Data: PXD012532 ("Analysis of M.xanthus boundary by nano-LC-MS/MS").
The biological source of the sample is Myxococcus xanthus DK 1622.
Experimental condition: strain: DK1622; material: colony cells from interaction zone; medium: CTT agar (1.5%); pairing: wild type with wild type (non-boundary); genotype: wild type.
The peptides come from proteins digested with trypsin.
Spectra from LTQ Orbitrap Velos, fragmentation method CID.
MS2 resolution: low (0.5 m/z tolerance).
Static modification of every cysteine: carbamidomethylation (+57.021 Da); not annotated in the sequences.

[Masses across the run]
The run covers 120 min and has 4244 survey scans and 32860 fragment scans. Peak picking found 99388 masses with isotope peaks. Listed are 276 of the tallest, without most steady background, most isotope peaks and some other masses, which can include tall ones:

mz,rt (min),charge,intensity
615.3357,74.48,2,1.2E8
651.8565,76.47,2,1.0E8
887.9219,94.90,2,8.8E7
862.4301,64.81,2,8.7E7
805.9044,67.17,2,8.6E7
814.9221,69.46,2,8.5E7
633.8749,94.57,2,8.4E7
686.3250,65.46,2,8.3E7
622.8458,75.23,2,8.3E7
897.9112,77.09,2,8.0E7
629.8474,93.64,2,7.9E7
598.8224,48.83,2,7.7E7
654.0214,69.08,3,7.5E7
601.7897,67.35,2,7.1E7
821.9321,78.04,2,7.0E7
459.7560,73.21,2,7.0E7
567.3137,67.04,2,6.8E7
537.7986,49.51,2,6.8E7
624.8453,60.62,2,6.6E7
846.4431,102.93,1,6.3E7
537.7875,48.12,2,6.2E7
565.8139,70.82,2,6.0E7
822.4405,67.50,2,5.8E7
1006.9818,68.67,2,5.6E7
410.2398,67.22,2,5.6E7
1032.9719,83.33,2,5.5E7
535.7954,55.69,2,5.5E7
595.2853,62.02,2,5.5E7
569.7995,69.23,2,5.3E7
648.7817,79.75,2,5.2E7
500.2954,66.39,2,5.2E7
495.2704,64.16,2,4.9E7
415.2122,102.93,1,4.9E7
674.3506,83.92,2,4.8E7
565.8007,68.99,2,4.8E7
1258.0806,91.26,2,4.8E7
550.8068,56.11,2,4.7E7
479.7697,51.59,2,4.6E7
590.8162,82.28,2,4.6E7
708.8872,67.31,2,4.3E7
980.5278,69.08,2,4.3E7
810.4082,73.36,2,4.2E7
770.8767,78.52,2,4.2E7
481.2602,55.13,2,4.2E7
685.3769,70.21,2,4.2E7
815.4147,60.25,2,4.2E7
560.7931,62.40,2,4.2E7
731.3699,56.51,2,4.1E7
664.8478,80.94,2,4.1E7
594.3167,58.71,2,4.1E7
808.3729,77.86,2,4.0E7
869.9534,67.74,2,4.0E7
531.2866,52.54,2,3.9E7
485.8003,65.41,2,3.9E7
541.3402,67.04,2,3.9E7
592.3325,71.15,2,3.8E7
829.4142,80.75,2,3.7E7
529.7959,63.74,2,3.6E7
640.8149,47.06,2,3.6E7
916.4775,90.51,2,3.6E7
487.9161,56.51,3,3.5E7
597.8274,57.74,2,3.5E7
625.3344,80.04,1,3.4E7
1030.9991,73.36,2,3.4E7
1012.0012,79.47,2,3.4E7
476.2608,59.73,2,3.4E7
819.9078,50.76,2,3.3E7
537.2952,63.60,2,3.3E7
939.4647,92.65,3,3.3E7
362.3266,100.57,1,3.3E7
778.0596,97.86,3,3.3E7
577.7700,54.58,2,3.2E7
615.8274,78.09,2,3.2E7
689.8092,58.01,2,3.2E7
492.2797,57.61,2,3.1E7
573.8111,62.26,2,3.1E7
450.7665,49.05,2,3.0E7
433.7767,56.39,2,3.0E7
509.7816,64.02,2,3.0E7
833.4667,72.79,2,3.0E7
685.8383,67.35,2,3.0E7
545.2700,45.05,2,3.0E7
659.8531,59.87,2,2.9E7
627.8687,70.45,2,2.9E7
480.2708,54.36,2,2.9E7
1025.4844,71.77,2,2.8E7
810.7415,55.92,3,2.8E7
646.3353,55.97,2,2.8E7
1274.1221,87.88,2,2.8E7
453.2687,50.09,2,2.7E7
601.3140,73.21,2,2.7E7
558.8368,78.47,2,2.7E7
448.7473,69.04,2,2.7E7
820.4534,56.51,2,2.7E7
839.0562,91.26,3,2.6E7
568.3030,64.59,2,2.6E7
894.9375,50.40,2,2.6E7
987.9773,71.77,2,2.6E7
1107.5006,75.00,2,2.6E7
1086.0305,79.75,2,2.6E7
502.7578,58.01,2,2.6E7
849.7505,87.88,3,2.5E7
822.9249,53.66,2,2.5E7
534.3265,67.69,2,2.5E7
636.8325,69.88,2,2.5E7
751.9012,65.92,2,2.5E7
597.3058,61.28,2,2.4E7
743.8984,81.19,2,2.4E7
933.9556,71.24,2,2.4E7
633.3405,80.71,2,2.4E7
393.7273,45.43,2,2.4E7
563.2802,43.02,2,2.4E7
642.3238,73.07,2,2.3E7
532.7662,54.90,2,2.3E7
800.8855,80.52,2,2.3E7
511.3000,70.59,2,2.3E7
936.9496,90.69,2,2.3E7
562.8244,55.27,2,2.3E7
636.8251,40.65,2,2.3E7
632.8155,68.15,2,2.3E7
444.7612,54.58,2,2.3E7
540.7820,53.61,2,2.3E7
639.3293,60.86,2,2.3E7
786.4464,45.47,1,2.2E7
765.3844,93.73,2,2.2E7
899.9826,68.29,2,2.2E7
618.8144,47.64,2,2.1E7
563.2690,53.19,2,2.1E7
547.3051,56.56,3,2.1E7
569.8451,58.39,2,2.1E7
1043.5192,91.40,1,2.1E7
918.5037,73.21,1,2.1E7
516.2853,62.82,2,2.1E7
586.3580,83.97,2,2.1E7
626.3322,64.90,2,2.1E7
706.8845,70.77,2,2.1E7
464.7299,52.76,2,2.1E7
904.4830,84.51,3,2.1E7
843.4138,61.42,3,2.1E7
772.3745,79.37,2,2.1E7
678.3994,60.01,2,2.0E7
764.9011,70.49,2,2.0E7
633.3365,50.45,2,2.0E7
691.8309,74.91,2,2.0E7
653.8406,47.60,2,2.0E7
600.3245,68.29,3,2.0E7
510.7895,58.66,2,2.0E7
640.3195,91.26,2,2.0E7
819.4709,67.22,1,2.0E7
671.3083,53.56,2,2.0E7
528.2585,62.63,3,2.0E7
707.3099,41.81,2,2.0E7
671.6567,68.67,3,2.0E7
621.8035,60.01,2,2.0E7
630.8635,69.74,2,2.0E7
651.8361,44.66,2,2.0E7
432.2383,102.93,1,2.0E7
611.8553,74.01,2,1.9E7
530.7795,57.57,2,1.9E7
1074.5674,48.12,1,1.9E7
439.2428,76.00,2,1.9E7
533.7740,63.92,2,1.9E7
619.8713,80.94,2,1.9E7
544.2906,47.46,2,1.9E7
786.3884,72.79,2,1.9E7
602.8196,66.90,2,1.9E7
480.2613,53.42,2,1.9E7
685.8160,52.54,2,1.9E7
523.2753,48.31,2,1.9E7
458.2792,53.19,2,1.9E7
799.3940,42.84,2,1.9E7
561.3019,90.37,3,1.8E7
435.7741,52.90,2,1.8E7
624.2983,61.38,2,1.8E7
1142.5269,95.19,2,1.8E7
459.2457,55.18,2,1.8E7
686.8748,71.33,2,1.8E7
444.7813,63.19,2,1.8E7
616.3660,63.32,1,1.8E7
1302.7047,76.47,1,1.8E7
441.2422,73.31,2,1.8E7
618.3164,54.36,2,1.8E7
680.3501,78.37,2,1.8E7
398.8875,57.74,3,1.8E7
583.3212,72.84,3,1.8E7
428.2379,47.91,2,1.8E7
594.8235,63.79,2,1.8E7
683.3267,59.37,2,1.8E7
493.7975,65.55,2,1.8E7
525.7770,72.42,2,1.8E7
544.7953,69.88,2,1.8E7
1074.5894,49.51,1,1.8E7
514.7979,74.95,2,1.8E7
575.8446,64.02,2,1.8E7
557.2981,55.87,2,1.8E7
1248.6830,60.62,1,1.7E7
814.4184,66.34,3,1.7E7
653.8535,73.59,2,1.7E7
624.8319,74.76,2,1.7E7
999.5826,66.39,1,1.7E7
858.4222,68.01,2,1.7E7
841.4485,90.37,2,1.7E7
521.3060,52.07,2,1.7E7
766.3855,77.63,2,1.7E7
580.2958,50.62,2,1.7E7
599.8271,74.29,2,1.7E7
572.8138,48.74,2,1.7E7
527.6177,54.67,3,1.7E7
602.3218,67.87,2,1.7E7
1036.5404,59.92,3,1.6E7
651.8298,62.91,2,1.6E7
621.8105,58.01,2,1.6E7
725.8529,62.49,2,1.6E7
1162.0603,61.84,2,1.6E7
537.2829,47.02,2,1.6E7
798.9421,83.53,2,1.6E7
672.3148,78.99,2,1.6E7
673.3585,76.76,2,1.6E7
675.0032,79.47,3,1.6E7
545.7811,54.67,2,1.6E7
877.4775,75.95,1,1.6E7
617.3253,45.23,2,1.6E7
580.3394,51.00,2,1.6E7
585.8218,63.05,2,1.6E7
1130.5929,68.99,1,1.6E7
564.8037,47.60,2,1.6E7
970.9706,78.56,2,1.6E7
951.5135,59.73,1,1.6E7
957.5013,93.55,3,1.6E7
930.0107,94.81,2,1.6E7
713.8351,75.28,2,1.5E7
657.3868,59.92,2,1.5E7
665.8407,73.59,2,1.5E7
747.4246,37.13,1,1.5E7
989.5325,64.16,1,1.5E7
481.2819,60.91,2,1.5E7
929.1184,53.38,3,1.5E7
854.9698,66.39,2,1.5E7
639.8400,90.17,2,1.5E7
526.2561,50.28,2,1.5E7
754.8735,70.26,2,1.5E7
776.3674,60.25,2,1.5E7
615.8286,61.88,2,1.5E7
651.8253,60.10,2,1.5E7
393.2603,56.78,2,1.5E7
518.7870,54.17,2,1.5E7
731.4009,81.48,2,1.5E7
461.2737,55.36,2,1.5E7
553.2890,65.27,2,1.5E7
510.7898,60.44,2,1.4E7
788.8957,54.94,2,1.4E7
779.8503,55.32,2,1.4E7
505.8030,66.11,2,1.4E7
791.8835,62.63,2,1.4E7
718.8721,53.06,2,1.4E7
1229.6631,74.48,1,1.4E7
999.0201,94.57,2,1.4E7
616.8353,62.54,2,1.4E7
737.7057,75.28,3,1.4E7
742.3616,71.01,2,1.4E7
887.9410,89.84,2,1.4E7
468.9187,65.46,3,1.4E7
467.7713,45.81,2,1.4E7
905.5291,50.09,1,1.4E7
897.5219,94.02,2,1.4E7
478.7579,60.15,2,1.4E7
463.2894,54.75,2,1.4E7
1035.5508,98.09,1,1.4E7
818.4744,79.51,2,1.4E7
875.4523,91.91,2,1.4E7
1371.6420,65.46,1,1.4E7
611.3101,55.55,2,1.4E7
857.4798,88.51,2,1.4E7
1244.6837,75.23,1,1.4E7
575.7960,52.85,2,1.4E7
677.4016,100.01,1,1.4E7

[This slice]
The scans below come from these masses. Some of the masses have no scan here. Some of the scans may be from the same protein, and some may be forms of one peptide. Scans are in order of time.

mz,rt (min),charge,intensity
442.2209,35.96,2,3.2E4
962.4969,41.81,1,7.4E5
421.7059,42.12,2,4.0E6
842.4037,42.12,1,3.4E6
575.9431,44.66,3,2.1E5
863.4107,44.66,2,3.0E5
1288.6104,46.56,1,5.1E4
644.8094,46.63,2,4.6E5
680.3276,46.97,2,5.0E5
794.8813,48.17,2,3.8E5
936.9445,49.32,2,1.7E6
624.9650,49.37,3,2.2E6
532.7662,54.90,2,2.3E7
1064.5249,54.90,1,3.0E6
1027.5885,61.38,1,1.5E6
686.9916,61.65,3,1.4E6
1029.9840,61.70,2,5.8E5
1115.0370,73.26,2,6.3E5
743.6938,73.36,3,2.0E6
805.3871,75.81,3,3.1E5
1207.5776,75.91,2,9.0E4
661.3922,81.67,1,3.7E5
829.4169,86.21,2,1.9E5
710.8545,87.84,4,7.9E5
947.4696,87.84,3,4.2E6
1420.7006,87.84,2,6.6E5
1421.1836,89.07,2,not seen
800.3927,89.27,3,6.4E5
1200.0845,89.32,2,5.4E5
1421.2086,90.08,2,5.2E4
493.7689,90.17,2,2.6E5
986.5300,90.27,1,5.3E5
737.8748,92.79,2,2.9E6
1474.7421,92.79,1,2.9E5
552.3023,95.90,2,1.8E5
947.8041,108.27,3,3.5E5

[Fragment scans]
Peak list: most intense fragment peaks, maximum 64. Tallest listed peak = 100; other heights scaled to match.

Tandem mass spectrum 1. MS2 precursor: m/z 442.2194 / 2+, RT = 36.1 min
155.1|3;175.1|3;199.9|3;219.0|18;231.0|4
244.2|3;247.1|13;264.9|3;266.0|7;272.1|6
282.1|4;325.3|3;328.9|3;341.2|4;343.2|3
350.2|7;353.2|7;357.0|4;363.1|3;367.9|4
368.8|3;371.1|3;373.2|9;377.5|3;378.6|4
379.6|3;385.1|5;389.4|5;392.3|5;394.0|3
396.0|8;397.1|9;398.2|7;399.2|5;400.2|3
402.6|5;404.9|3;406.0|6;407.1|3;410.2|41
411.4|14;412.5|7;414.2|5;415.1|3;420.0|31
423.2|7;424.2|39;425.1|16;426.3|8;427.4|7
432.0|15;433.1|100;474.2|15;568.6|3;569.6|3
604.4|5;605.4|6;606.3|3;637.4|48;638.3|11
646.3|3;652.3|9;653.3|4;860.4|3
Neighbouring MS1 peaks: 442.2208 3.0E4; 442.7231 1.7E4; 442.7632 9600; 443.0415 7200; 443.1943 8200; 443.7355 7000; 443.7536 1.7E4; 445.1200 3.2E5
Peptide candidates: {"M[Oxidation]VYTTPR": "99%"}
Matched peaks:
- y1+, 175.1
- a2+, 219.0
- b2+, 247.1
- y2+, 272.1
- y3+, 373.2
- b3+, 410.2
- b3+ 13C, 411.4
- prec-H2O++, 433.1
- y4+, 474.2
- y5+, 637.4
- y5+ 13C, 638.3

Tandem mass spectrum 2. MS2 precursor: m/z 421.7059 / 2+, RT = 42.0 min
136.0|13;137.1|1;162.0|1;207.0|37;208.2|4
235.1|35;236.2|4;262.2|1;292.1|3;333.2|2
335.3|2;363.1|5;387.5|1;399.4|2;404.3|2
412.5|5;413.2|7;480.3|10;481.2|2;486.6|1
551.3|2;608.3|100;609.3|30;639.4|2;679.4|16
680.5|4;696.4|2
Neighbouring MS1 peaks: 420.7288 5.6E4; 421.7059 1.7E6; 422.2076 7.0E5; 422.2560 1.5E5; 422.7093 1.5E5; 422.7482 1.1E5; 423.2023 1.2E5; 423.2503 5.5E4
Peptide candidates: {"YAGAFADK": "99%"}
Matched peaks:
- a2+, 207.0
- b2+, 235.1
- y2+, 262.2
- b3+, 292.1
- y3+, 333.2
- a4+, 335.3
- b4+, 363.1
- y4+, 480.3
- y4+ 13C, 481.2
- y6+, 608.3
- y6+ 13C, 609.3
- y7+, 679.4
- y7+ 13C, 680.5

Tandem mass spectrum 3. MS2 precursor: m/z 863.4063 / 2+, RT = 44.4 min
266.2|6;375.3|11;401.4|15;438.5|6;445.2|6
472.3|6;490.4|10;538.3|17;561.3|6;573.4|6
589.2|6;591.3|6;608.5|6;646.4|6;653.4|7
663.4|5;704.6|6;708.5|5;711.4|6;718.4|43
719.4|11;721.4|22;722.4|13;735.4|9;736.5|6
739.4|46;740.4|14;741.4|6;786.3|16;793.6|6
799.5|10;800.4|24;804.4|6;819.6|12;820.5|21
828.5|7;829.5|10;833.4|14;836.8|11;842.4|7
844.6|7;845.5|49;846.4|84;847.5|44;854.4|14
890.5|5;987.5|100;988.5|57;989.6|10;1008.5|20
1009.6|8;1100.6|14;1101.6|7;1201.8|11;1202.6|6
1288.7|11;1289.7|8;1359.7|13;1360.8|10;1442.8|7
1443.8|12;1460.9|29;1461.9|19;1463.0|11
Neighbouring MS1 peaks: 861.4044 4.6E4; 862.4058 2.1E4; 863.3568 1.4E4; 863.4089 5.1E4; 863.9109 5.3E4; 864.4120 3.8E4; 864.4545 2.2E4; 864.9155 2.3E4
Peptide candidates: {"HQTASTLPGDGSNLGDR": "99%"}
Matched peaks:
- b2+, 266.2
- b6-H2O+, 608.5
- a7+, 711.4
- y7+, 718.4
- y7+ 13C, 719.4
- b7-H2O+, 721.4
- b7+, 739.4
- b7+ 13C, 740.4
- b8-NH3+, 819.6
- y8+, 833.4
- prec-H2O++, 854.4
- y9+, 890.5
- y10+, 987.5
- y10+ 13C, 988.5
- b10+, 1008.5
- b10+ 13C, 1009.6
- y11+, 1100.6
- y11+ 13C, 1101.6
- y12+, 1201.8
- y12+ 13C, 1202.6
- y13+, 1288.7
- y13+ 13C, 1289.7
- y14+, 1359.7
- y14+ 13C, 1360.8
- y15-H2O+, 1442.8
- y15-NH3+, 1443.8
- y15+, 1460.9
- y15+ 13C, 1461.9

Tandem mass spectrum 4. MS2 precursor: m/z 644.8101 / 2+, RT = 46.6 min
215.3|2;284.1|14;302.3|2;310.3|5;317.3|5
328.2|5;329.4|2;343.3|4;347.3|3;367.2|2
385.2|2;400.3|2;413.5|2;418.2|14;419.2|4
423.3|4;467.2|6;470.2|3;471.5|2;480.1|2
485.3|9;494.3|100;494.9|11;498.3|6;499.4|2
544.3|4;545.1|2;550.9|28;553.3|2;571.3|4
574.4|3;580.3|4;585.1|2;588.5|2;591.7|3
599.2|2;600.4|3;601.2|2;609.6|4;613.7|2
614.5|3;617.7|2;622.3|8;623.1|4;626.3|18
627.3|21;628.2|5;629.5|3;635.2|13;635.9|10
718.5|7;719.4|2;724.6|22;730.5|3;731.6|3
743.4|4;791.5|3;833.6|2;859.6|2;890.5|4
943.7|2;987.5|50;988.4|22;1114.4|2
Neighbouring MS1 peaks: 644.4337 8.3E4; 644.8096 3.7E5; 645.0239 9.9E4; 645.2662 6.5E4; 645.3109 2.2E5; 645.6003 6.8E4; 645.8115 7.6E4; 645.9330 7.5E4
Relative to scan 3, the neutral mass is about 437.19 Da lighter. The peaks in common include scan 3's y7+, y8+, y9+ and y10+. Shifted by that mass: scan 3's b7+ to 302.3 (b3+ here), b10+ to 571.3 (b6+ here).
Peptide candidates: {"STLPGDGSNLGDR": "99%"}
Matched peaks:
- b3-H2O+, 284.1
- b3+, 302.3
- y3+, 347.3
- y10-H2O++, 485.3
- y10++, 494.3
- y11++, 550.9
- b6-H2O+, 553.3
- b6+, 571.3
- y5+, 574.4
- a7+, 600.4
- prec-H2O++, 635.9
- y7+, 718.5
- y7+ 13C, 719.4
- y8+, 833.6
- y9+, 890.5
- y10+, 987.5
- y10+ 13C, 988.4

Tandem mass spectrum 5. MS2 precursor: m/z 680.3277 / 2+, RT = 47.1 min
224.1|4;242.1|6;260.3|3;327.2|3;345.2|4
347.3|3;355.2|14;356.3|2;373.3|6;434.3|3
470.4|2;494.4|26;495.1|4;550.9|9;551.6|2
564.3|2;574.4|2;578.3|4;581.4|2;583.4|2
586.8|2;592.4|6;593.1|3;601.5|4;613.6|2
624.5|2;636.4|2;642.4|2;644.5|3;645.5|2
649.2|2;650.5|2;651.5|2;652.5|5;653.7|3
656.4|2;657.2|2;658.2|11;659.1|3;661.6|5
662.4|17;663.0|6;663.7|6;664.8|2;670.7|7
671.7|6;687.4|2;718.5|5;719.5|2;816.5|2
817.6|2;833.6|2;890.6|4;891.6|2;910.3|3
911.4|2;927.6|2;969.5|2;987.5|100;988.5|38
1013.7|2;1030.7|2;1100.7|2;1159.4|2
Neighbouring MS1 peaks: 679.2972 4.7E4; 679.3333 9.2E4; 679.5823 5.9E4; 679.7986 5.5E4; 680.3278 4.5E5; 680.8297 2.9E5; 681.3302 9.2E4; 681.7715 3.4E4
Against scan 4, this peptide measures about 71.04 Da heavier. The peaks in common include scan 4's y3+, y5+, y7+, y9+, y10+, y10++ and y11++. Moved by the same mass: scan 4's b3+ to 373.3 (b4+ here), b6+ to 642.4 (b7+ here).
Peptide candidates: {"ASTLPGDGSNLGDR": "99%"}
Matched peaks:
- b3-H2O+, 242.1
- b3+, 260.3
- a4+, 345.2
- y3+, 347.3
- b4-H2O+, 355.2
- b4-H2O+ 13C, 356.3
- b4+, 373.3
- y10++, 494.4
- y11++, 550.9
- y5+, 574.4
- y12++, 601.5
- b7+, 642.4
- y6-NH3+, 644.5
- y6+, 661.6
- y7+, 718.5
- y7+ 13C, 719.5
- y8-NH3+, 816.5
- y9+, 890.6
- y9+ 13C, 891.6
- y10-H2O+, 969.5
- y10+, 987.5
- y10+ 13C, 988.5
- b11+, 1013.7
- y11+, 1100.7

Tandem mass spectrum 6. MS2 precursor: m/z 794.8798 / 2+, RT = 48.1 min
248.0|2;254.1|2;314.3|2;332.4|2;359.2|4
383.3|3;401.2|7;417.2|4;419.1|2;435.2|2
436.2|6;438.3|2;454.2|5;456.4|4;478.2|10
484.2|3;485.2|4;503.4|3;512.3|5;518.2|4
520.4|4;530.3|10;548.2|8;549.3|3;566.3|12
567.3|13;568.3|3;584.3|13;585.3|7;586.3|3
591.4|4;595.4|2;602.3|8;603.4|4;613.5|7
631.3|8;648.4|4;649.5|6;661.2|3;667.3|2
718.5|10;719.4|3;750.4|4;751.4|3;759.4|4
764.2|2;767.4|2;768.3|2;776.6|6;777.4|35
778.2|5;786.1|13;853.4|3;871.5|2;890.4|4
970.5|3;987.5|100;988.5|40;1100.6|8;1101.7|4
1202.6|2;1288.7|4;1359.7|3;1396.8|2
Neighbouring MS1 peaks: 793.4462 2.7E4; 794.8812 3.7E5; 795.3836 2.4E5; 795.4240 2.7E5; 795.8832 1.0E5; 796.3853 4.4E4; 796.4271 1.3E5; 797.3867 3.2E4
Relative to scan 3, the neutral mass is about 137.05 Da lighter. Shared peaks include that scan's y7+, y9+, y10+, y11+, y13+ and y14+. Shifted by that mass: that scan's b7+ to 602.3 (b6+ here), b10+ to 871.5 (b9+ here).
Peptide candidates: {"QTASTLPGDGSNLGDR": "99%"}
Matched peaks:
- y8++, 417.2
- b6-H2O+, 584.3
- b6+, 602.3
- b6+ 13C, 603.4
- y6+, 661.2
- y7+, 718.5
- y7+ 13C, 719.4
- prec-H2O++, 786.1
- b9-H2O+, 853.4
- b9+, 871.5
- y9+, 890.4
- y10-NH3+, 970.5
- y10+, 987.5
- y10+ 13C, 988.5
- y11+, 1100.6
- y11+ 13C, 1101.7
- y13+, 1288.7
- y14+, 1359.7
- b15-H2O+, 1396.8

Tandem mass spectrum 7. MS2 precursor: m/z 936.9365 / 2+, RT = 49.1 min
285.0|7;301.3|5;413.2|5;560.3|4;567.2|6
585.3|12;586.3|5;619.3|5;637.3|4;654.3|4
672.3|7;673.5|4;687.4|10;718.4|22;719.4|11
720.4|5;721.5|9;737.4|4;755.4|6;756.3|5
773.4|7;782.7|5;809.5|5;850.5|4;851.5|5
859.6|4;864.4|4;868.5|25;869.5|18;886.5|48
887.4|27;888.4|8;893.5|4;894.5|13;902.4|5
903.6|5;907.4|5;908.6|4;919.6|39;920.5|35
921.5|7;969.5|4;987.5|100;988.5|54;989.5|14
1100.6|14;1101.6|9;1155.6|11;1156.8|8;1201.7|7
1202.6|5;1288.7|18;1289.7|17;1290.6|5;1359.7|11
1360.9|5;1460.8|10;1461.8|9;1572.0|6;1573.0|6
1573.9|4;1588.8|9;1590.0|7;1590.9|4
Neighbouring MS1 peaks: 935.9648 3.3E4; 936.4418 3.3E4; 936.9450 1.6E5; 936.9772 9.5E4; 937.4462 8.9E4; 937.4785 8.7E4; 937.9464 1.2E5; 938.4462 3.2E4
Compared with scan 3, the neutral mass is about 147.06 Da heavier. Recurring here: scan 3's y7+, y10+, y11+, y12+, y13+, y14+ and y15+. Shifted by that mass: scan 3's b2+ to 413.2 (b3+ here), b7+ to 886.5 (b8+ here), b10+ to 1155.6 (b11+ here).
Peptide candidates: {"FHQTASTLPGDGSNLGDR": "90%"}
Matched peaks:
- b3+, 413.2
- b5-H2O+, 567.2
- b5+, 585.3
- b5+ 13C, 586.3
- b6-H2O+, 654.3
- b6+, 672.3
- y7+, 718.4
- y7+ 13C, 719.4
- b7-H2O+, 755.4
- b7+, 773.4
- b8-H2O+, 868.5
- b8+, 886.5
- b8+ 13C, 887.4
- y10-H2O+, 969.5
- y10+, 987.5
- y10+ 13C, 988.5
- y11+, 1100.6
- y11+ 13C, 1101.6
- b11+, 1155.6
- b11+ 13C, 1156.8
- y12+, 1201.7
- y12+ 13C, 1202.6
- y13+, 1288.7
- y13+ 13C, 1289.7
- y14+, 1359.7
- y14+ 13C, 1360.9
- y15+, 1460.8
- y15+ 13C, 1461.8
- y16+, 1588.8
- y16+ 13C, 1590.0

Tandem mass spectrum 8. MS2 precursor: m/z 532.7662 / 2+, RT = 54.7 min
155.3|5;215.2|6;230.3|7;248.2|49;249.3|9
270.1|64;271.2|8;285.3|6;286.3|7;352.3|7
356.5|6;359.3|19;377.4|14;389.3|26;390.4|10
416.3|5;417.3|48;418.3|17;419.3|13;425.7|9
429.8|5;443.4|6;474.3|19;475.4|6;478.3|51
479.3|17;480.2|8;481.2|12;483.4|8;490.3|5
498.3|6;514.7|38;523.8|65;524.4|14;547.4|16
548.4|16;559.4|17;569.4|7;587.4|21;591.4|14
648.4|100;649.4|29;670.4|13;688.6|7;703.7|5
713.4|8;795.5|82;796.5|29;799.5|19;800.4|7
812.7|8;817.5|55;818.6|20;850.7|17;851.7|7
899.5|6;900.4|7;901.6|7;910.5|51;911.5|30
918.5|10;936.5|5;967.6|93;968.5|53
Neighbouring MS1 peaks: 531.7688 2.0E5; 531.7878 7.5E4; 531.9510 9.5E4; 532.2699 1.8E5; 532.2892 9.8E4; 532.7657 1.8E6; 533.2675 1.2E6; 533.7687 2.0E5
Peptide candidates: {"PGDFGLTETK": "99%"}
Matched peaks:
- b2+, 155.3
- y2+, 248.2
- b3+, 270.1
- y3-H2O+, 359.3
- y3+, 377.4
- a4+, 389.3
- b4+, 417.3
- b4+ 13C, 418.3
- b5+, 474.3
- b5+ 13C, 475.4
- y4+, 478.3
- y4+ 13C, 479.3
- prec-H2O++, 523.8
- a6+, 559.4
- b6-H2O+, 569.4
- b6+, 587.4
- y5+, 591.4
- y6+, 648.4
- y6+ 13C, 649.4
- b7-H2O+, 670.4
- y7+, 795.5
- y7+ 13C, 796.5
- b8-H2O+, 799.5
- b8+, 817.5
- b8+ 13C, 818.6
- b9-H2O+, 900.4
- y8+, 910.5
- y8+ 13C, 911.5
- b9+, 918.5
- y9+, 967.6
- y9+ 13C, 968.5

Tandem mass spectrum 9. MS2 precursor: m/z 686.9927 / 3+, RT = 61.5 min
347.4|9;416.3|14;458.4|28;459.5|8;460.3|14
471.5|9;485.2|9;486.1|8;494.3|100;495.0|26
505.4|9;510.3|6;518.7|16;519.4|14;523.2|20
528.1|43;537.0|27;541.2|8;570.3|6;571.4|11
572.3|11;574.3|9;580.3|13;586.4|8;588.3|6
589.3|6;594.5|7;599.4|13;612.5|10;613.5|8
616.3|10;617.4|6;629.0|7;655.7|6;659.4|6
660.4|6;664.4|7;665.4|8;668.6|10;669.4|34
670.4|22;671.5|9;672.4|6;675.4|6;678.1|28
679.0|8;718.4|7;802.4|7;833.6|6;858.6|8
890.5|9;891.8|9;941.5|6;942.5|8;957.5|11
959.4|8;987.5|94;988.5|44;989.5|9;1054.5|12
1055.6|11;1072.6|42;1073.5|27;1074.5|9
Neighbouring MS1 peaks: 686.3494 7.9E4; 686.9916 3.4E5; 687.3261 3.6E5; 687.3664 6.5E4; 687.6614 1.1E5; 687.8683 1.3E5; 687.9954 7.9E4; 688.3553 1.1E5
Against scan 7, the neutral mass is about 186.10 Da heavier. Recurring here: scan 7's y7+ and y10+. Moved by the same mass: that scan's b3+ to 599.4 (b4+ here), b6+ to 858.6 (b7+ here), b7+ to 959.4 (b8+ here), b8+ to 1072.6 (b9+ here).
Peptide candidates: {"WFHQTASTLPGDGSNLGDR": "99%"}
Matched peaks:
- y3+, 347.4
- y4+, 460.3
- b3+ or b8-H2O++, 471.5
- y10++, 494.3
- b9-H2O++, 528.1
- b9++, 537.0
- y5+, 574.3
- b4+, 599.4
- y7+, 718.4
- y8+, 833.6
- b7+, 858.6
- y9+, 890.5
- b8-H2O+, 941.5
- b8-NH3+, 942.5
- b8+, 959.4
- y10+, 987.5
- y10+ 13C, 988.5
- b9+, 1072.6
- b9+ 13C, 1073.5

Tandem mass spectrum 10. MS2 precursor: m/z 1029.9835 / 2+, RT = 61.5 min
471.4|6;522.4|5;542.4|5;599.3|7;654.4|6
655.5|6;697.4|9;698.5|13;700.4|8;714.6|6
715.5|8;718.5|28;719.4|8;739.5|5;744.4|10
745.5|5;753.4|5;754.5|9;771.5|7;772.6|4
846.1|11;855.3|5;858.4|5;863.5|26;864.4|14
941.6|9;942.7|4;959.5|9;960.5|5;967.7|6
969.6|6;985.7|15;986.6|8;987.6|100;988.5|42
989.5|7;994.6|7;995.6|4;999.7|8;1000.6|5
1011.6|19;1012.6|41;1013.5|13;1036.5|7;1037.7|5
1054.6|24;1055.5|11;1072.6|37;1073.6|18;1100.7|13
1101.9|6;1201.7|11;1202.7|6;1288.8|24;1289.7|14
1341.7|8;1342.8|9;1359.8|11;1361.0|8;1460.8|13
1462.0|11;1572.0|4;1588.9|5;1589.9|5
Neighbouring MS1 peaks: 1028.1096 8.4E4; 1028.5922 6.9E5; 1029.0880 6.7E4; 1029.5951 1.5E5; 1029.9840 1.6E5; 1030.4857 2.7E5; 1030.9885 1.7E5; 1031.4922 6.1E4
The same neutral mass as scan 9, in a different charge state and at about the same time. Shared peaks include that scan's b4+, b7+, b8+, b9+, y7+ and y10+.
Peptide candidates: {"WFHQTASTLPGDGSNLGDR": "99%"}
Matched peaks:
- b3+, 471.4
- b4+, 599.3
- b5+, 700.4
- y7+, 718.5
- y7+ 13C, 719.4
- b6-H2O+, 753.4
- b6-NH3+, 754.5
- b6+, 771.5
- b7+, 858.4
- y17++, 863.5
- b8-H2O+, 941.6
- b8-H2O+ 13C, 942.7
- b8+, 959.5
- b8+ 13C, 960.5
- y10-H2O+, 969.6
- y10+, 987.6
- y10+ 13C, 988.5
- b9-H2O+, 1054.6
- b9-H2O+ 13C, 1055.5
- b9+, 1072.6
- b9+ 13C, 1073.6
- y11+, 1100.7
- y11+ 13C, 1101.9
- y12+, 1201.7
- y12+ 13C, 1202.7
- y13+, 1288.8
- y13+ 13C, 1289.7
- b12+, 1341.7
- y14-NH3+, 1342.8
- y14+, 1359.8
- y14+ 13C, 1361.0
- y15+, 1460.8
- y15+ 13C, 1462.0
- y16+, 1588.9
- y16+ 13C, 1589.9

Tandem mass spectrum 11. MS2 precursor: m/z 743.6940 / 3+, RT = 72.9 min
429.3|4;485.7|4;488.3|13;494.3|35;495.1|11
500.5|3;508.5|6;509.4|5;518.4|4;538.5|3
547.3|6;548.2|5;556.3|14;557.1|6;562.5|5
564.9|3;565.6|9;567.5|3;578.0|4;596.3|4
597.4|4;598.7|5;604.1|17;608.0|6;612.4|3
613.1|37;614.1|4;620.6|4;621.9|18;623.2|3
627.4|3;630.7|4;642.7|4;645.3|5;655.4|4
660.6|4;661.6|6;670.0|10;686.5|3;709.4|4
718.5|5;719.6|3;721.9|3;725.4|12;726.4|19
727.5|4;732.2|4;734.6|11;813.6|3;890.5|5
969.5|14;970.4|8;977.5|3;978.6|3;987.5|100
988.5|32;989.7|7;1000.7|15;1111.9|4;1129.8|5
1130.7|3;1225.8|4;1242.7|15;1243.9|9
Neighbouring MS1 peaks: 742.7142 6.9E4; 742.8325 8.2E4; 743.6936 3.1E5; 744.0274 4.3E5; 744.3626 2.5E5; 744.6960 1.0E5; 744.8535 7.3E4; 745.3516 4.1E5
Against scan 9, the neutral mass is about 170.10 Da heavier. Shared peaks include that scan's y7+, y9+, y10+ and y10++. Shifted by that mass, divided by the ion's charge: scan 9's b9+ to 1242.7 (b11+ here), b9++ to 621.9 (b11++ here).
Peptide candidates: {"LGWFHQTASTLPGDGSNLGDR": "85%", "other": "15%"}
Matched peaks:
- y10++, 494.3
- y5-H2O+ or b10-H2O++, 556.3
- b10++, 565.6
- b11-H2O++, 613.1
- b11++, 621.9
- y7+, 718.5
- y9+, 890.5
- y10-H2O+, 969.5
- y10-H2O+ 13C, 970.4
- y10+, 987.5
- y10+ 13C, 988.5
- a9+, 1000.7
- b11+, 1242.7
- b11+ 13C, 1243.9

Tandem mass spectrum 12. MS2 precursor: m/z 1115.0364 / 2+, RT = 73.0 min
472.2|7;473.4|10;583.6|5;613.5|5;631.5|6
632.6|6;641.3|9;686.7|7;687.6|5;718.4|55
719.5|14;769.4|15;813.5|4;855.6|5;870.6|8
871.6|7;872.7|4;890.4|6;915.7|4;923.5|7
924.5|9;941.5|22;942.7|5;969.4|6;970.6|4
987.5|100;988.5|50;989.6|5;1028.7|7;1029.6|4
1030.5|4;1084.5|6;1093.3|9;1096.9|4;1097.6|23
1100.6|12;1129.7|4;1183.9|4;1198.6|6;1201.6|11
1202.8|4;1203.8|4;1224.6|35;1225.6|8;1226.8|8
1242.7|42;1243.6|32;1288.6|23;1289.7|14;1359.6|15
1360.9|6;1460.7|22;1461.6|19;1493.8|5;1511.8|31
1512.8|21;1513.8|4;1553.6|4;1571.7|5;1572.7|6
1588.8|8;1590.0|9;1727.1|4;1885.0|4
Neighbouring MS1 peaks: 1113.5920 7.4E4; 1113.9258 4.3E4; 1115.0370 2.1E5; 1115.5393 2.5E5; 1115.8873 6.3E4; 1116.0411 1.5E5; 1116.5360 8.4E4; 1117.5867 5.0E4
Same neutral mass as scan 11, at another charge and at about the same time. Shared peaks include that scan's b11+, y7+, y9+ and y10+.
Peptide candidates: {"LGWFHQTASTLPGDGSNLGDR": "99%"}
Matched peaks:
- b5+, 641.3
- y7+, 718.4
- y7+ 13C, 719.5
- b6+, 769.4
- b7+, 870.6
- y9+, 890.4
- b8-H2O+, 923.5
- b8-NH3+, 924.5
- b8+, 941.5
- b8+ 13C, 942.7
- y10-H2O+, 969.4
- y10-H2O+ 13C, 970.6
- y10+, 987.5
- y10+ 13C, 988.5
- y11+, 1100.6
- b10+, 1129.7
- y12+, 1201.6
- b11-H2O+, 1224.6
- b11+, 1242.7
- b11+ 13C, 1243.6
- y13+, 1288.6
- y13+ 13C, 1289.7
- y14+, 1359.6
- y15+, 1460.7
- y15+ 13C, 1461.6
- b14-H2O+, 1493.8
- b14+, 1511.8
- b14+ 13C, 1512.8
- y16-NH3+, 1571.7
- y16-NH3+ 13C, 1572.7
- y16+, 1588.8

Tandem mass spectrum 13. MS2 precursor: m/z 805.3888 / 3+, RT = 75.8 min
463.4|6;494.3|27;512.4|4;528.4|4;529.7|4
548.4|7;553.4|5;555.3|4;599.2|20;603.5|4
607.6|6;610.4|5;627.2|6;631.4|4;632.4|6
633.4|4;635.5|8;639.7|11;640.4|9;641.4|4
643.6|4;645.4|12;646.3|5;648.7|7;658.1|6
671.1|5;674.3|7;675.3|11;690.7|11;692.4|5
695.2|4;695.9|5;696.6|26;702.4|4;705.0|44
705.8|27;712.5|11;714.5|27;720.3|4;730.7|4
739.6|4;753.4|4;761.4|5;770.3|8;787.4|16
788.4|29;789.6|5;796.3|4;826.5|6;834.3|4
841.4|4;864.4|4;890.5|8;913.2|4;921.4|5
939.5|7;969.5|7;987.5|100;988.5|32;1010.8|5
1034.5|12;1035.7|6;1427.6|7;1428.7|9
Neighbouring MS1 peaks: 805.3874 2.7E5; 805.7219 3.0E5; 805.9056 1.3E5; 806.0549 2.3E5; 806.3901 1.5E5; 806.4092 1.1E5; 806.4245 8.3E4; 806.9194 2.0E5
Compared with scan 11, this peptide measures about 185.08 Da heavier. Shared peaks include scan 11's y9+, y10+ and y10++. Moved by the same mass, divided by the ion's charge: that scan's b11+ to 1427.6 (b13+ here), b11++ to 714.5 (b13++ here).
Peptide candidates: {"ANLGWFHQTASTLPGDGSNLGDR": "90%"}
Matched peaks:
- y10++, 494.3
- b13++, 714.5
- b7+, 826.5
- y9+, 890.5
- y10+, 987.5
- y10+ 13C, 988.5
- b20++, 1034.5
- b13+, 1427.6

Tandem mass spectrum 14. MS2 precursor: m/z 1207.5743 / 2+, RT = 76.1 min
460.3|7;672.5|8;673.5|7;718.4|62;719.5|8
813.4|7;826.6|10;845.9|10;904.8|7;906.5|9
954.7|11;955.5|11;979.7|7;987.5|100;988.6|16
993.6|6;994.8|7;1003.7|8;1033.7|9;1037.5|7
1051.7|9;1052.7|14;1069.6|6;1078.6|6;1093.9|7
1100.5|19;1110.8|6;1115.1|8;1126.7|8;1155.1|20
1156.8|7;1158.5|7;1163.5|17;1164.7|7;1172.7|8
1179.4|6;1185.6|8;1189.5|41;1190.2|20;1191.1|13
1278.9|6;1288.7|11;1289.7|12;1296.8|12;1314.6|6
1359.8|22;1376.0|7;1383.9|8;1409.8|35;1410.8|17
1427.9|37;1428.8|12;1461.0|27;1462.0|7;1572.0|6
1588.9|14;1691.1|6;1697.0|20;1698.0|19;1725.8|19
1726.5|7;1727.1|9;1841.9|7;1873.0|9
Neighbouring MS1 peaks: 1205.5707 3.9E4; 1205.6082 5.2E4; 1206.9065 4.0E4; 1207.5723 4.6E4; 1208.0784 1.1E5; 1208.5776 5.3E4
Same neutral mass as scan 13, in a different charge state and at about the same time. Recurring here: scan 13's b7+, b13+ and y10+.
Peptide candidates: {"ANLGWFHQTASTLPGDGSNLGDR": "99%"}
Matched peaks:
- y4+, 460.3
- b6-NH3+, 672.5
- y7+, 718.4
- y7+ 13C, 719.5
- b7+, 826.6
- b8+, 954.7
- y10+, 987.5
- y10+ 13C, 988.6
- b9-H2O+, 1037.5
- y11+, 1100.5
- y21++, 1115.1
- b10+, 1126.7
- a11+, 1185.6
- y13+, 1288.7
- b12-H2O+, 1296.8
- b12+, 1314.6
- y14+, 1359.8
- b13-H2O+, 1409.8
- b13+, 1427.9
- b13+ 13C, 1428.8
- y15+, 1461.0
- y15+ 13C, 1462.0
- y16-NH3+, 1572.0
- y16+, 1588.9
- b16+, 1697.0
- b16+ 13C, 1698.0
- y17+, 1725.8
- y18+, 1873.0

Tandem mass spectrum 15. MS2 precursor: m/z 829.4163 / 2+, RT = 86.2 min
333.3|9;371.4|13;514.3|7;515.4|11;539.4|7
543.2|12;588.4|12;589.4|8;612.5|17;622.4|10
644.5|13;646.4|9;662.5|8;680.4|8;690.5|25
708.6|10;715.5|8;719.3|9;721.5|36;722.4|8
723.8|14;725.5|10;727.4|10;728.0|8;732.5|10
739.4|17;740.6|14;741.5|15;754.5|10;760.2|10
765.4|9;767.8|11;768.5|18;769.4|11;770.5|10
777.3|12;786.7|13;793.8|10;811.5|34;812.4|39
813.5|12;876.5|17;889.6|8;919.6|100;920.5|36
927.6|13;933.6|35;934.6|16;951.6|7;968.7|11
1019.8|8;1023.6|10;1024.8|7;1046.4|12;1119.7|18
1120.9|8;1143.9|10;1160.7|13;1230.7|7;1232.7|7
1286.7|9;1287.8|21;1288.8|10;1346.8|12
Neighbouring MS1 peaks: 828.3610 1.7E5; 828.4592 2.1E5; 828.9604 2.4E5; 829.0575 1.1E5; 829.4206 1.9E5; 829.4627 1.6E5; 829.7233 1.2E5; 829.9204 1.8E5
Peptide candidates: {"VLVDANLGWFHQTAS": "99%"}
Matched peaks:
- b6+, 612.5
- y6+, 690.5
- b7-NH3+, 708.6
- y13++, 723.8
- b7+, 725.5
- y7+, 876.5
- y8+, 933.6
- y8+ 13C, 934.6
- b9-NH3+, 951.6
- b9+, 968.7
- y10+, 1160.7
- y12+, 1346.8

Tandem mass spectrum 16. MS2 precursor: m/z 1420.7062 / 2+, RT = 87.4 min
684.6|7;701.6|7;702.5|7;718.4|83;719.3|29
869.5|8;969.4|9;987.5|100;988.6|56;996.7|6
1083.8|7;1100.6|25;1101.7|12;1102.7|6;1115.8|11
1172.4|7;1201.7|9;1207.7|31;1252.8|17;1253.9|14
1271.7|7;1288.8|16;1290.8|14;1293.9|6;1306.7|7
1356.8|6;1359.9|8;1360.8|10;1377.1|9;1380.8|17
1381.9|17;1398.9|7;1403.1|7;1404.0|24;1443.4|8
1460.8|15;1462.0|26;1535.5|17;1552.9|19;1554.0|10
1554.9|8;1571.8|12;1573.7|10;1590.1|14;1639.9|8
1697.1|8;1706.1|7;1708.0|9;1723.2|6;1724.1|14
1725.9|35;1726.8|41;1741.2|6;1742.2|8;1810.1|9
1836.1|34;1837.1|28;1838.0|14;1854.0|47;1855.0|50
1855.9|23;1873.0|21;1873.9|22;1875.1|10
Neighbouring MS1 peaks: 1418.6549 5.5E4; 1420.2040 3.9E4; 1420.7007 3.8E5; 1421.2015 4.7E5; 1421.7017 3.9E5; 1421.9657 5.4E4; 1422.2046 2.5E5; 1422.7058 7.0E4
Compared with scan 13, the neutral mass is about 426.25 Da heavier. Recurring here: scan 13's y10+. Moved by the same mass: scan 13's b7+ to 1252.8 (b11+ here), b13+ to 1854.0 (b17+ here).
Peptide candidates: {"VLVDANLGWFHQTASTLPGDGSNLGDR": "90%"}
Matched peaks:
- y7+, 718.4
- y7+ 13C, 719.3
- y10-H2O+, 969.4
- y10+, 987.5
- y10+ 13C, 988.6
- y11+, 1100.6
- y11+ 13C, 1101.7
- b10+, 1115.8
- y22++, 1172.4
- y12+, 1201.7
- y23++, 1207.7
- b11+, 1252.8
- b11+ 13C, 1253.9
- y13-NH3+, 1271.7
- y13+, 1288.8
- y14+, 1359.9
- b12+, 1380.8
- b12+ 13C, 1381.9
- y15+, 1460.8
- b14+, 1552.9
- b14+ 13C, 1554.0
- y16-NH3+, 1571.8
- b15+, 1639.9
- y17+, 1725.9
- y17+ 13C, 1726.8
- b17-H2O+, 1836.1
- b17-H2O+ 13C, 1837.1
- b17+, 1854.0
- b17+ 13C, 1855.0
- y18+, 1873.0
- y18+ 13C, 1873.9

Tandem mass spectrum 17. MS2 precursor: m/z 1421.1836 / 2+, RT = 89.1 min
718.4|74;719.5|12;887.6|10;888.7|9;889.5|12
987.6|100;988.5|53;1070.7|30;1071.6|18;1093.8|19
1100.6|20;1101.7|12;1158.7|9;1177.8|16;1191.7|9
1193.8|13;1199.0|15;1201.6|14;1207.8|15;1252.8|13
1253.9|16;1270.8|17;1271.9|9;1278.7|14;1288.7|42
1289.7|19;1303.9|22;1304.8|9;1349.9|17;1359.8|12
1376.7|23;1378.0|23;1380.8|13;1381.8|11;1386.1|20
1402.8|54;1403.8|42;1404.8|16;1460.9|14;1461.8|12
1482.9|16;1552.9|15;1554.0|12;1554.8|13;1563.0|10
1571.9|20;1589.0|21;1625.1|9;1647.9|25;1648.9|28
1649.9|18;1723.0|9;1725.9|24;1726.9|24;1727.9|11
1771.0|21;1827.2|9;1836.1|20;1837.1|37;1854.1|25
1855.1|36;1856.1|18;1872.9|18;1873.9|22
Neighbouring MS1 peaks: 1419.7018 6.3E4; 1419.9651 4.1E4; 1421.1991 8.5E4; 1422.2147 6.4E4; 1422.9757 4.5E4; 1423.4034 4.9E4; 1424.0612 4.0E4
Peptide candidates: {"VLVDAN[Deamidated]LGWFHQTASTLPGDGSNLGDR": "40%", "VLVDANLGWFHQTASTLPGDGSNLGDR selected as M+1": "30%", "VLVDANLGWFHQ[Deamidated]TASTLPGDGSNLGDR": "5%", "other": "25%"}
Matched peaks (first sequence):
- y7+, 718.4
- y7+ 13C, 719.5
- y10+, 987.6
- y10+ 13C, 988.5
- y11+, 1100.6
- y11+ 13C, 1101.7
- y12+, 1201.6
- b11+, 1253.9
- y13+, 1288.7
- y13+ 13C, 1289.7
- y14+, 1359.8
- b12+, 1381.8
- y15+, 1460.9
- y15+ 13C, 1461.8
- b13+, 1482.9
- y16+, 1589.0
- y17+, 1725.9
- y17+ 13C, 1726.9
- b17-H2O+, 1837.1
- b17+, 1855.1
- b17+ 13C, 1856.1
- y18+, 1872.9
- y18+ 13C, 1873.9

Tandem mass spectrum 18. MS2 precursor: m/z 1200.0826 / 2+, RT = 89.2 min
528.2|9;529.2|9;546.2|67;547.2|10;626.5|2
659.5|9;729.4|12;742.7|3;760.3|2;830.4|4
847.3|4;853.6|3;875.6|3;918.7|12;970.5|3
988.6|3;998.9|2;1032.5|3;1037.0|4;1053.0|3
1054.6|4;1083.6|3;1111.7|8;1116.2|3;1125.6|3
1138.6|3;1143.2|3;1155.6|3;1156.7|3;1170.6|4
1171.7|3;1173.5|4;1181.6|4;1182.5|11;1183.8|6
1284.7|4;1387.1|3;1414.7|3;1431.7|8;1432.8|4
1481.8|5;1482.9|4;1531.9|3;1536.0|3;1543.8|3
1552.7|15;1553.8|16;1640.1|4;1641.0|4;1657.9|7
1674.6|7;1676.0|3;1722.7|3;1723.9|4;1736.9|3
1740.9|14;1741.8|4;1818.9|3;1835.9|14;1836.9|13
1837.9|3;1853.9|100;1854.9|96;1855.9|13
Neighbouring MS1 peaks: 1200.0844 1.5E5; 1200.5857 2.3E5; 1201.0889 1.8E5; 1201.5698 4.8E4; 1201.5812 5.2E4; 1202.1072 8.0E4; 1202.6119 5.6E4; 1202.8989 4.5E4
Relative to scan 16, this peptide measures about 441.25 Da lighter. Shared peaks include scan 16's b14+ and b17+. Moved by the same mass: that scan's y10+ to 546.2 (y6+ here), y11+ to 659.5 (y7+ here), y12+ to 760.3 (y8+ here), y13+ to 847.3 (y9+ here), y17+ to 1284.7 (y13+ here).
Peptide candidates: {"VLVDANLGWFHQTASTLPGDGSN": "90%"}
Matched peaks:
- y6-H2O+, 528.2
- y6+, 546.2
- y6+ 13C, 547.2
- y7+, 659.5
- y8+, 760.3
- y9-NH3+, 830.4
- y9+, 847.3
- y10+ or b17-H2O++, 918.7
- y13+, 1284.7
- y14-NH3+, 1414.7
- y14+, 1431.7
- y14+ 13C, 1432.8
- b13+, 1481.8
- b13+ 13C, 1482.9
- b14+, 1552.7
- b14+ 13C, 1553.8
- b16-NH3+, 1723.9
- b16+, 1740.9
- b16+ 13C, 1741.8
- b17-H2O+, 1835.9
- b17+, 1853.9
- b17+ 13C, 1854.9

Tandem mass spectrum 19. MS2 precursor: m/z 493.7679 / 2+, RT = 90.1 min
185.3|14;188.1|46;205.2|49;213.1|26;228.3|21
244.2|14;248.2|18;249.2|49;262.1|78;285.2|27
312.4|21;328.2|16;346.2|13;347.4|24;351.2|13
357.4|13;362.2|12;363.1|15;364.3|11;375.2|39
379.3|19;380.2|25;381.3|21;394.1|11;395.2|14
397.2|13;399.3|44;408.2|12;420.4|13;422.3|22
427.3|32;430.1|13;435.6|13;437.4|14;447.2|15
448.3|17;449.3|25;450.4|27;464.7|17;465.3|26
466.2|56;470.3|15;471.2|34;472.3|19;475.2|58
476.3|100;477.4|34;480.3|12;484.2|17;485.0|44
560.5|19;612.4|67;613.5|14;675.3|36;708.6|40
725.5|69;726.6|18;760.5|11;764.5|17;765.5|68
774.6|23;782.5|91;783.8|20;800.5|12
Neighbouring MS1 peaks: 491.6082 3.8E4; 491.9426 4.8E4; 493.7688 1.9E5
Against scan 15, this peptide measures about 671.30 Da lighter. Recurring here: scan 15's b6+ and b7+. Moved by the same mass: that scan's y7+ to 205.2 (y1+ here), y8+ to 262.1 (y2+ here), y12+ to 675.3 (y6+ here).
Peptide candidates: {"VLVDANLGW": "99%"}
Matched peaks:
- a2+, 185.3
- y1+, 205.2
- b2+, 213.1
- y2+, 262.1
- b3+, 312.4
- y3+, 375.2
- b4+, 427.3
- b5-H2O+, 480.3
- prec-H2O++, 485.0
- b6+, 612.4
- b6+ 13C, 613.5
- y6+, 675.3
- b7+, 725.5
- b7+ 13C, 726.6
- b8-H2O+, 764.5
- b8+, 782.5

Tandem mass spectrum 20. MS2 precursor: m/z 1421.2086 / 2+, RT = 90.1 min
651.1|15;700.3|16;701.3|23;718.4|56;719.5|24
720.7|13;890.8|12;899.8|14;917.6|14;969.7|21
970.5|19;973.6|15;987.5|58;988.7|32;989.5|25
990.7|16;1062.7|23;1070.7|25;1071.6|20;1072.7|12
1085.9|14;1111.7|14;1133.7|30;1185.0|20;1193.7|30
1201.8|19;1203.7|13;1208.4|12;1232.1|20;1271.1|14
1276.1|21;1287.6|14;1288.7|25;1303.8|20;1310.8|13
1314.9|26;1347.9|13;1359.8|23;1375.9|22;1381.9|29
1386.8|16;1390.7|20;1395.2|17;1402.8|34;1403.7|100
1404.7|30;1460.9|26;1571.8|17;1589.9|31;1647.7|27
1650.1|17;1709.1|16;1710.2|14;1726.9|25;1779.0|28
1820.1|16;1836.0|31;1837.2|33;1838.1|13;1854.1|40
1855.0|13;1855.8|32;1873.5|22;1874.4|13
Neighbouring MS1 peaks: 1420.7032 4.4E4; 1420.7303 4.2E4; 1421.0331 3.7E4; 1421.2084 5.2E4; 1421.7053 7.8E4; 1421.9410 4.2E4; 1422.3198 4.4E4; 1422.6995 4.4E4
Against scan 16, the neutral mass is about 1.00 Da heavier. The peaks in common include scan 16's y7+, y10+, y12+, y13+, y14+ and y15+.
Peptide candidates: {"VLVDANLGWFHQ[Deamidated]TASTLPGDGSNLGDR": "60%", "VLVDANLGWFHQTASTLPGDGSNLGDR selected as M+1": "25%"}
Either deamidation, or the instrument picked a heavier isotope.
Matched peaks (first sequence):
- y7+, 718.4
- y7+ 13C, 719.5
- y10+, 987.5
- y12+, 1201.8
- y23++, 1208.4
- y13+, 1288.7
- y14+, 1359.8
- b12+, 1381.9
- y15+, 1460.9
- y16-H2O+, 1571.8
- y16+, 1589.9
- y17+, 1726.9

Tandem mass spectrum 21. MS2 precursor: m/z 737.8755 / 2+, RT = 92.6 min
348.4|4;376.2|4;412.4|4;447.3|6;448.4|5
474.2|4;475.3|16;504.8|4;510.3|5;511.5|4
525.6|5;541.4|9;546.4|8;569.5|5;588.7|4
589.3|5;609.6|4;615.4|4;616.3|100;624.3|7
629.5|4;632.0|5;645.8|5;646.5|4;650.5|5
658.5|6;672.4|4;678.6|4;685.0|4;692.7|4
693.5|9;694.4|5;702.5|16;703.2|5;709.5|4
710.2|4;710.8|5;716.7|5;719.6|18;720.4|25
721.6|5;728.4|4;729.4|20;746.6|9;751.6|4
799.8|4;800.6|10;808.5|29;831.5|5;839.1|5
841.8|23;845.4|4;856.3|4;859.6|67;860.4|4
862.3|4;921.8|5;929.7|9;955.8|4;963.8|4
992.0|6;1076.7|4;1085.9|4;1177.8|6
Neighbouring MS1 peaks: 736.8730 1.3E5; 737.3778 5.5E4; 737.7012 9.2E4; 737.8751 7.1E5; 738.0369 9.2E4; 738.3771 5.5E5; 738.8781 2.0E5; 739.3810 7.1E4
Peptide candidates: {"ALTLFEALPEGQEG": "90%"}
Matched peaks:
- b5+, 546.4
- y6+, 616.3
- b7-H2O+, 728.4
- b7+, 746.6
- y8+, 800.6
- b8-H2O+, 841.8
- b8+, 859.6
- b8+ 13C, 860.4
- y9+, 929.7
- y10+, 1076.7
- b10+, 1085.9

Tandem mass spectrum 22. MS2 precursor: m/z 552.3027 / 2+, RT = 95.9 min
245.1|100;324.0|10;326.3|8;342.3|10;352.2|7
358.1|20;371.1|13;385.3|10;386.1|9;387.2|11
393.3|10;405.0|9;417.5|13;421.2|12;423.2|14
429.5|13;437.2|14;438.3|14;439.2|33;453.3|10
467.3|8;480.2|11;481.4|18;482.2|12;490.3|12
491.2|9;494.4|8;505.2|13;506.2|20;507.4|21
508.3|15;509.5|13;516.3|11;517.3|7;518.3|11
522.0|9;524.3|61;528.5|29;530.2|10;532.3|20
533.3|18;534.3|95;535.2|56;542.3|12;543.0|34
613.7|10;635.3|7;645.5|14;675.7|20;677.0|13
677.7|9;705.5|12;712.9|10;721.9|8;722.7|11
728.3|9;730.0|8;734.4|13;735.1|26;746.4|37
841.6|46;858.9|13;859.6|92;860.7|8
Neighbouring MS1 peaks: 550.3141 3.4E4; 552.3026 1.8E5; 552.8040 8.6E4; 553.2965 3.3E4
Compared with scan 21, the neutral mass is about 371.15 Da lighter. Shared peaks include that scan's b7+ and b8+. Moved by the same mass: scan 21's y6+ to 245.1 (y2+ here), y8+ to 429.5 (y4+ here), y10+ to 705.5 (y6+ here).
Peptide candidates: {"ALTLFEALPE": "55%", "other": "45%"}
Matched peaks:
- y2+, 245.1
- y3+, 358.1
- y4+, 429.5
- prec-H2O++, 543.0
- y6+, 705.5
- b7+, 746.4
- b8-H2O+, 841.6
- b8+, 859.6
- b8+ 13C, 860.7

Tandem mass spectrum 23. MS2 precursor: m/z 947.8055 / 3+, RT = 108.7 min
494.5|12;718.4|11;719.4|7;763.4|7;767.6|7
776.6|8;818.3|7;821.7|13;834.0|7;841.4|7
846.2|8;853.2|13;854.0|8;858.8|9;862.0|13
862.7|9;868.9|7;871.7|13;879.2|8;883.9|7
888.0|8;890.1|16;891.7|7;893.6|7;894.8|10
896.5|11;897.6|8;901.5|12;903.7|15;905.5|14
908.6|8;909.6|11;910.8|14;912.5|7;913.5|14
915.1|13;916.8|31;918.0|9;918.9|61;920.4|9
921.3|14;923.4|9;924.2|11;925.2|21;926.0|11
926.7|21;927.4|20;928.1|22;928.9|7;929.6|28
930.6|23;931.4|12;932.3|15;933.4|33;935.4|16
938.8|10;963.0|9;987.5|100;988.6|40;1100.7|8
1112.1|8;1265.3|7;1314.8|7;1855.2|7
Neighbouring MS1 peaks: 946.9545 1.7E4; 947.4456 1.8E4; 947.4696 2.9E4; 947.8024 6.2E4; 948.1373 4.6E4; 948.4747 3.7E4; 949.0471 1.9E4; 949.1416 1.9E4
Peptide candidates: {"VLVDANLGWFHQTASTLPGDGSNLGDR selected as M+1": "40%", "other": "60%"}
Matched peaks:
- y10++, 494.5
- y7+, 718.4
- b16-H2O++, 862.0
- b17-H2O++ or b17-NH3++, 918.9
- y10+, 987.5
- y10+ 13C, 988.6
- y11+, 1100.7
- y24++, 1265.3
- y25++, 1314.8

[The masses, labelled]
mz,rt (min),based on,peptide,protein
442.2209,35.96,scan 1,M[Oxidation]VYTTPR,oar
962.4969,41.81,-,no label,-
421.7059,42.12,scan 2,YAGAFADK,oar
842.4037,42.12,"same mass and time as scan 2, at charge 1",YAGAFADK,oar
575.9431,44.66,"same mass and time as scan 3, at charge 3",HQTASTLPGDGSNLGDR,oar
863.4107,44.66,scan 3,HQTASTLPGDGSNLGDR,oar
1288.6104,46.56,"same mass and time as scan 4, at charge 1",STLPGDGSNLGDR,oar
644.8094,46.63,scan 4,STLPGDGSNLGDR,oar
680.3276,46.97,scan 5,ASTLPGDGSNLGDR,oar
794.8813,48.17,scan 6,QTASTLPGDGSNLGDR,oar
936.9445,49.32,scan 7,FHQTASTLPGDGSNLGDR,oar
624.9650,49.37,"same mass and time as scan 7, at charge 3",FHQTASTLPGDGSNLGDR,oar
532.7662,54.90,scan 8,PGDFGLTETK,oar
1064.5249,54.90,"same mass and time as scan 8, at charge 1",PGDFGLTETK,oar
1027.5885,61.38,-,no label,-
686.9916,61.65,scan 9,WFHQTASTLPGDGSNLGDR,oar
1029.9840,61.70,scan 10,WFHQTASTLPGDGSNLGDR,oar
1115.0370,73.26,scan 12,LGWFHQTASTLPGDGSNLGDR,oar
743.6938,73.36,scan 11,LGWFHQTASTLPGDGSNLGDR,oar
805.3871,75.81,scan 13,ANLGWFHQTASTLPGDGSNLGDR,oar
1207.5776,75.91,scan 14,ANLGWFHQTASTLPGDGSNLGDR,oar
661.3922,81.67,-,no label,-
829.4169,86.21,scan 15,VLVDANLGWFHQTAS,oar
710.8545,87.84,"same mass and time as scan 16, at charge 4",VLVDANLGWFHQTASTLPGDGSNLGDR,oar
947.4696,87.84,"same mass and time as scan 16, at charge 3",VLVDANLGWFHQTASTLPGDGSNLGDR,oar
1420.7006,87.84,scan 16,VLVDANLGWFHQTASTLPGDGSNLGDR,oar
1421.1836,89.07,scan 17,VLVDAN[Deamidated]LGWFHQTASTLPGDGSNLGDR (only a guess),"oar, if the peptide is right"
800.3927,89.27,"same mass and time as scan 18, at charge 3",VLVDANLGWFHQTASTLPGDGSN,oar
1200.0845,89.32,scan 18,VLVDANLGWFHQTASTLPGDGSN,oar
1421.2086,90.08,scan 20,VLVDANLGWFHQ[Deamidated]TASTLPGDGSNLGDR (uncertain),oar
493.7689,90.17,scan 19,VLVDANLGW,oar
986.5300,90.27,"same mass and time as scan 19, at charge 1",VLVDANLGW,oar
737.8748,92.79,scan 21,ALTLFEALPEGQEG,oar
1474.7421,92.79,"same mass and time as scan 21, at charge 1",ALTLFEALPEGQEG,oar
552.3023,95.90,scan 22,ALTLFEALPE (uncertain),"oar, if the peptide is right"
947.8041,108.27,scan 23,VLVDANLGWFHQTASTLPGDGSNLGDR selected as M+1 (only a guess),"oar, if the peptide is right"

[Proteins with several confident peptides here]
- Scans 1, 2, 3, 4, 5, 6, 7, 8, 9, 10, 11, 12, 13, 14, 15, 16, 18, 19, 20 and 21: 16 peptides of TonB-dependent transporter Oar (oar, P38370). These scans cover residues 408-417, 427-434, 436-462 and 471-491 of its 1061 residues. Scans 17, 22 and 23 may belong here too.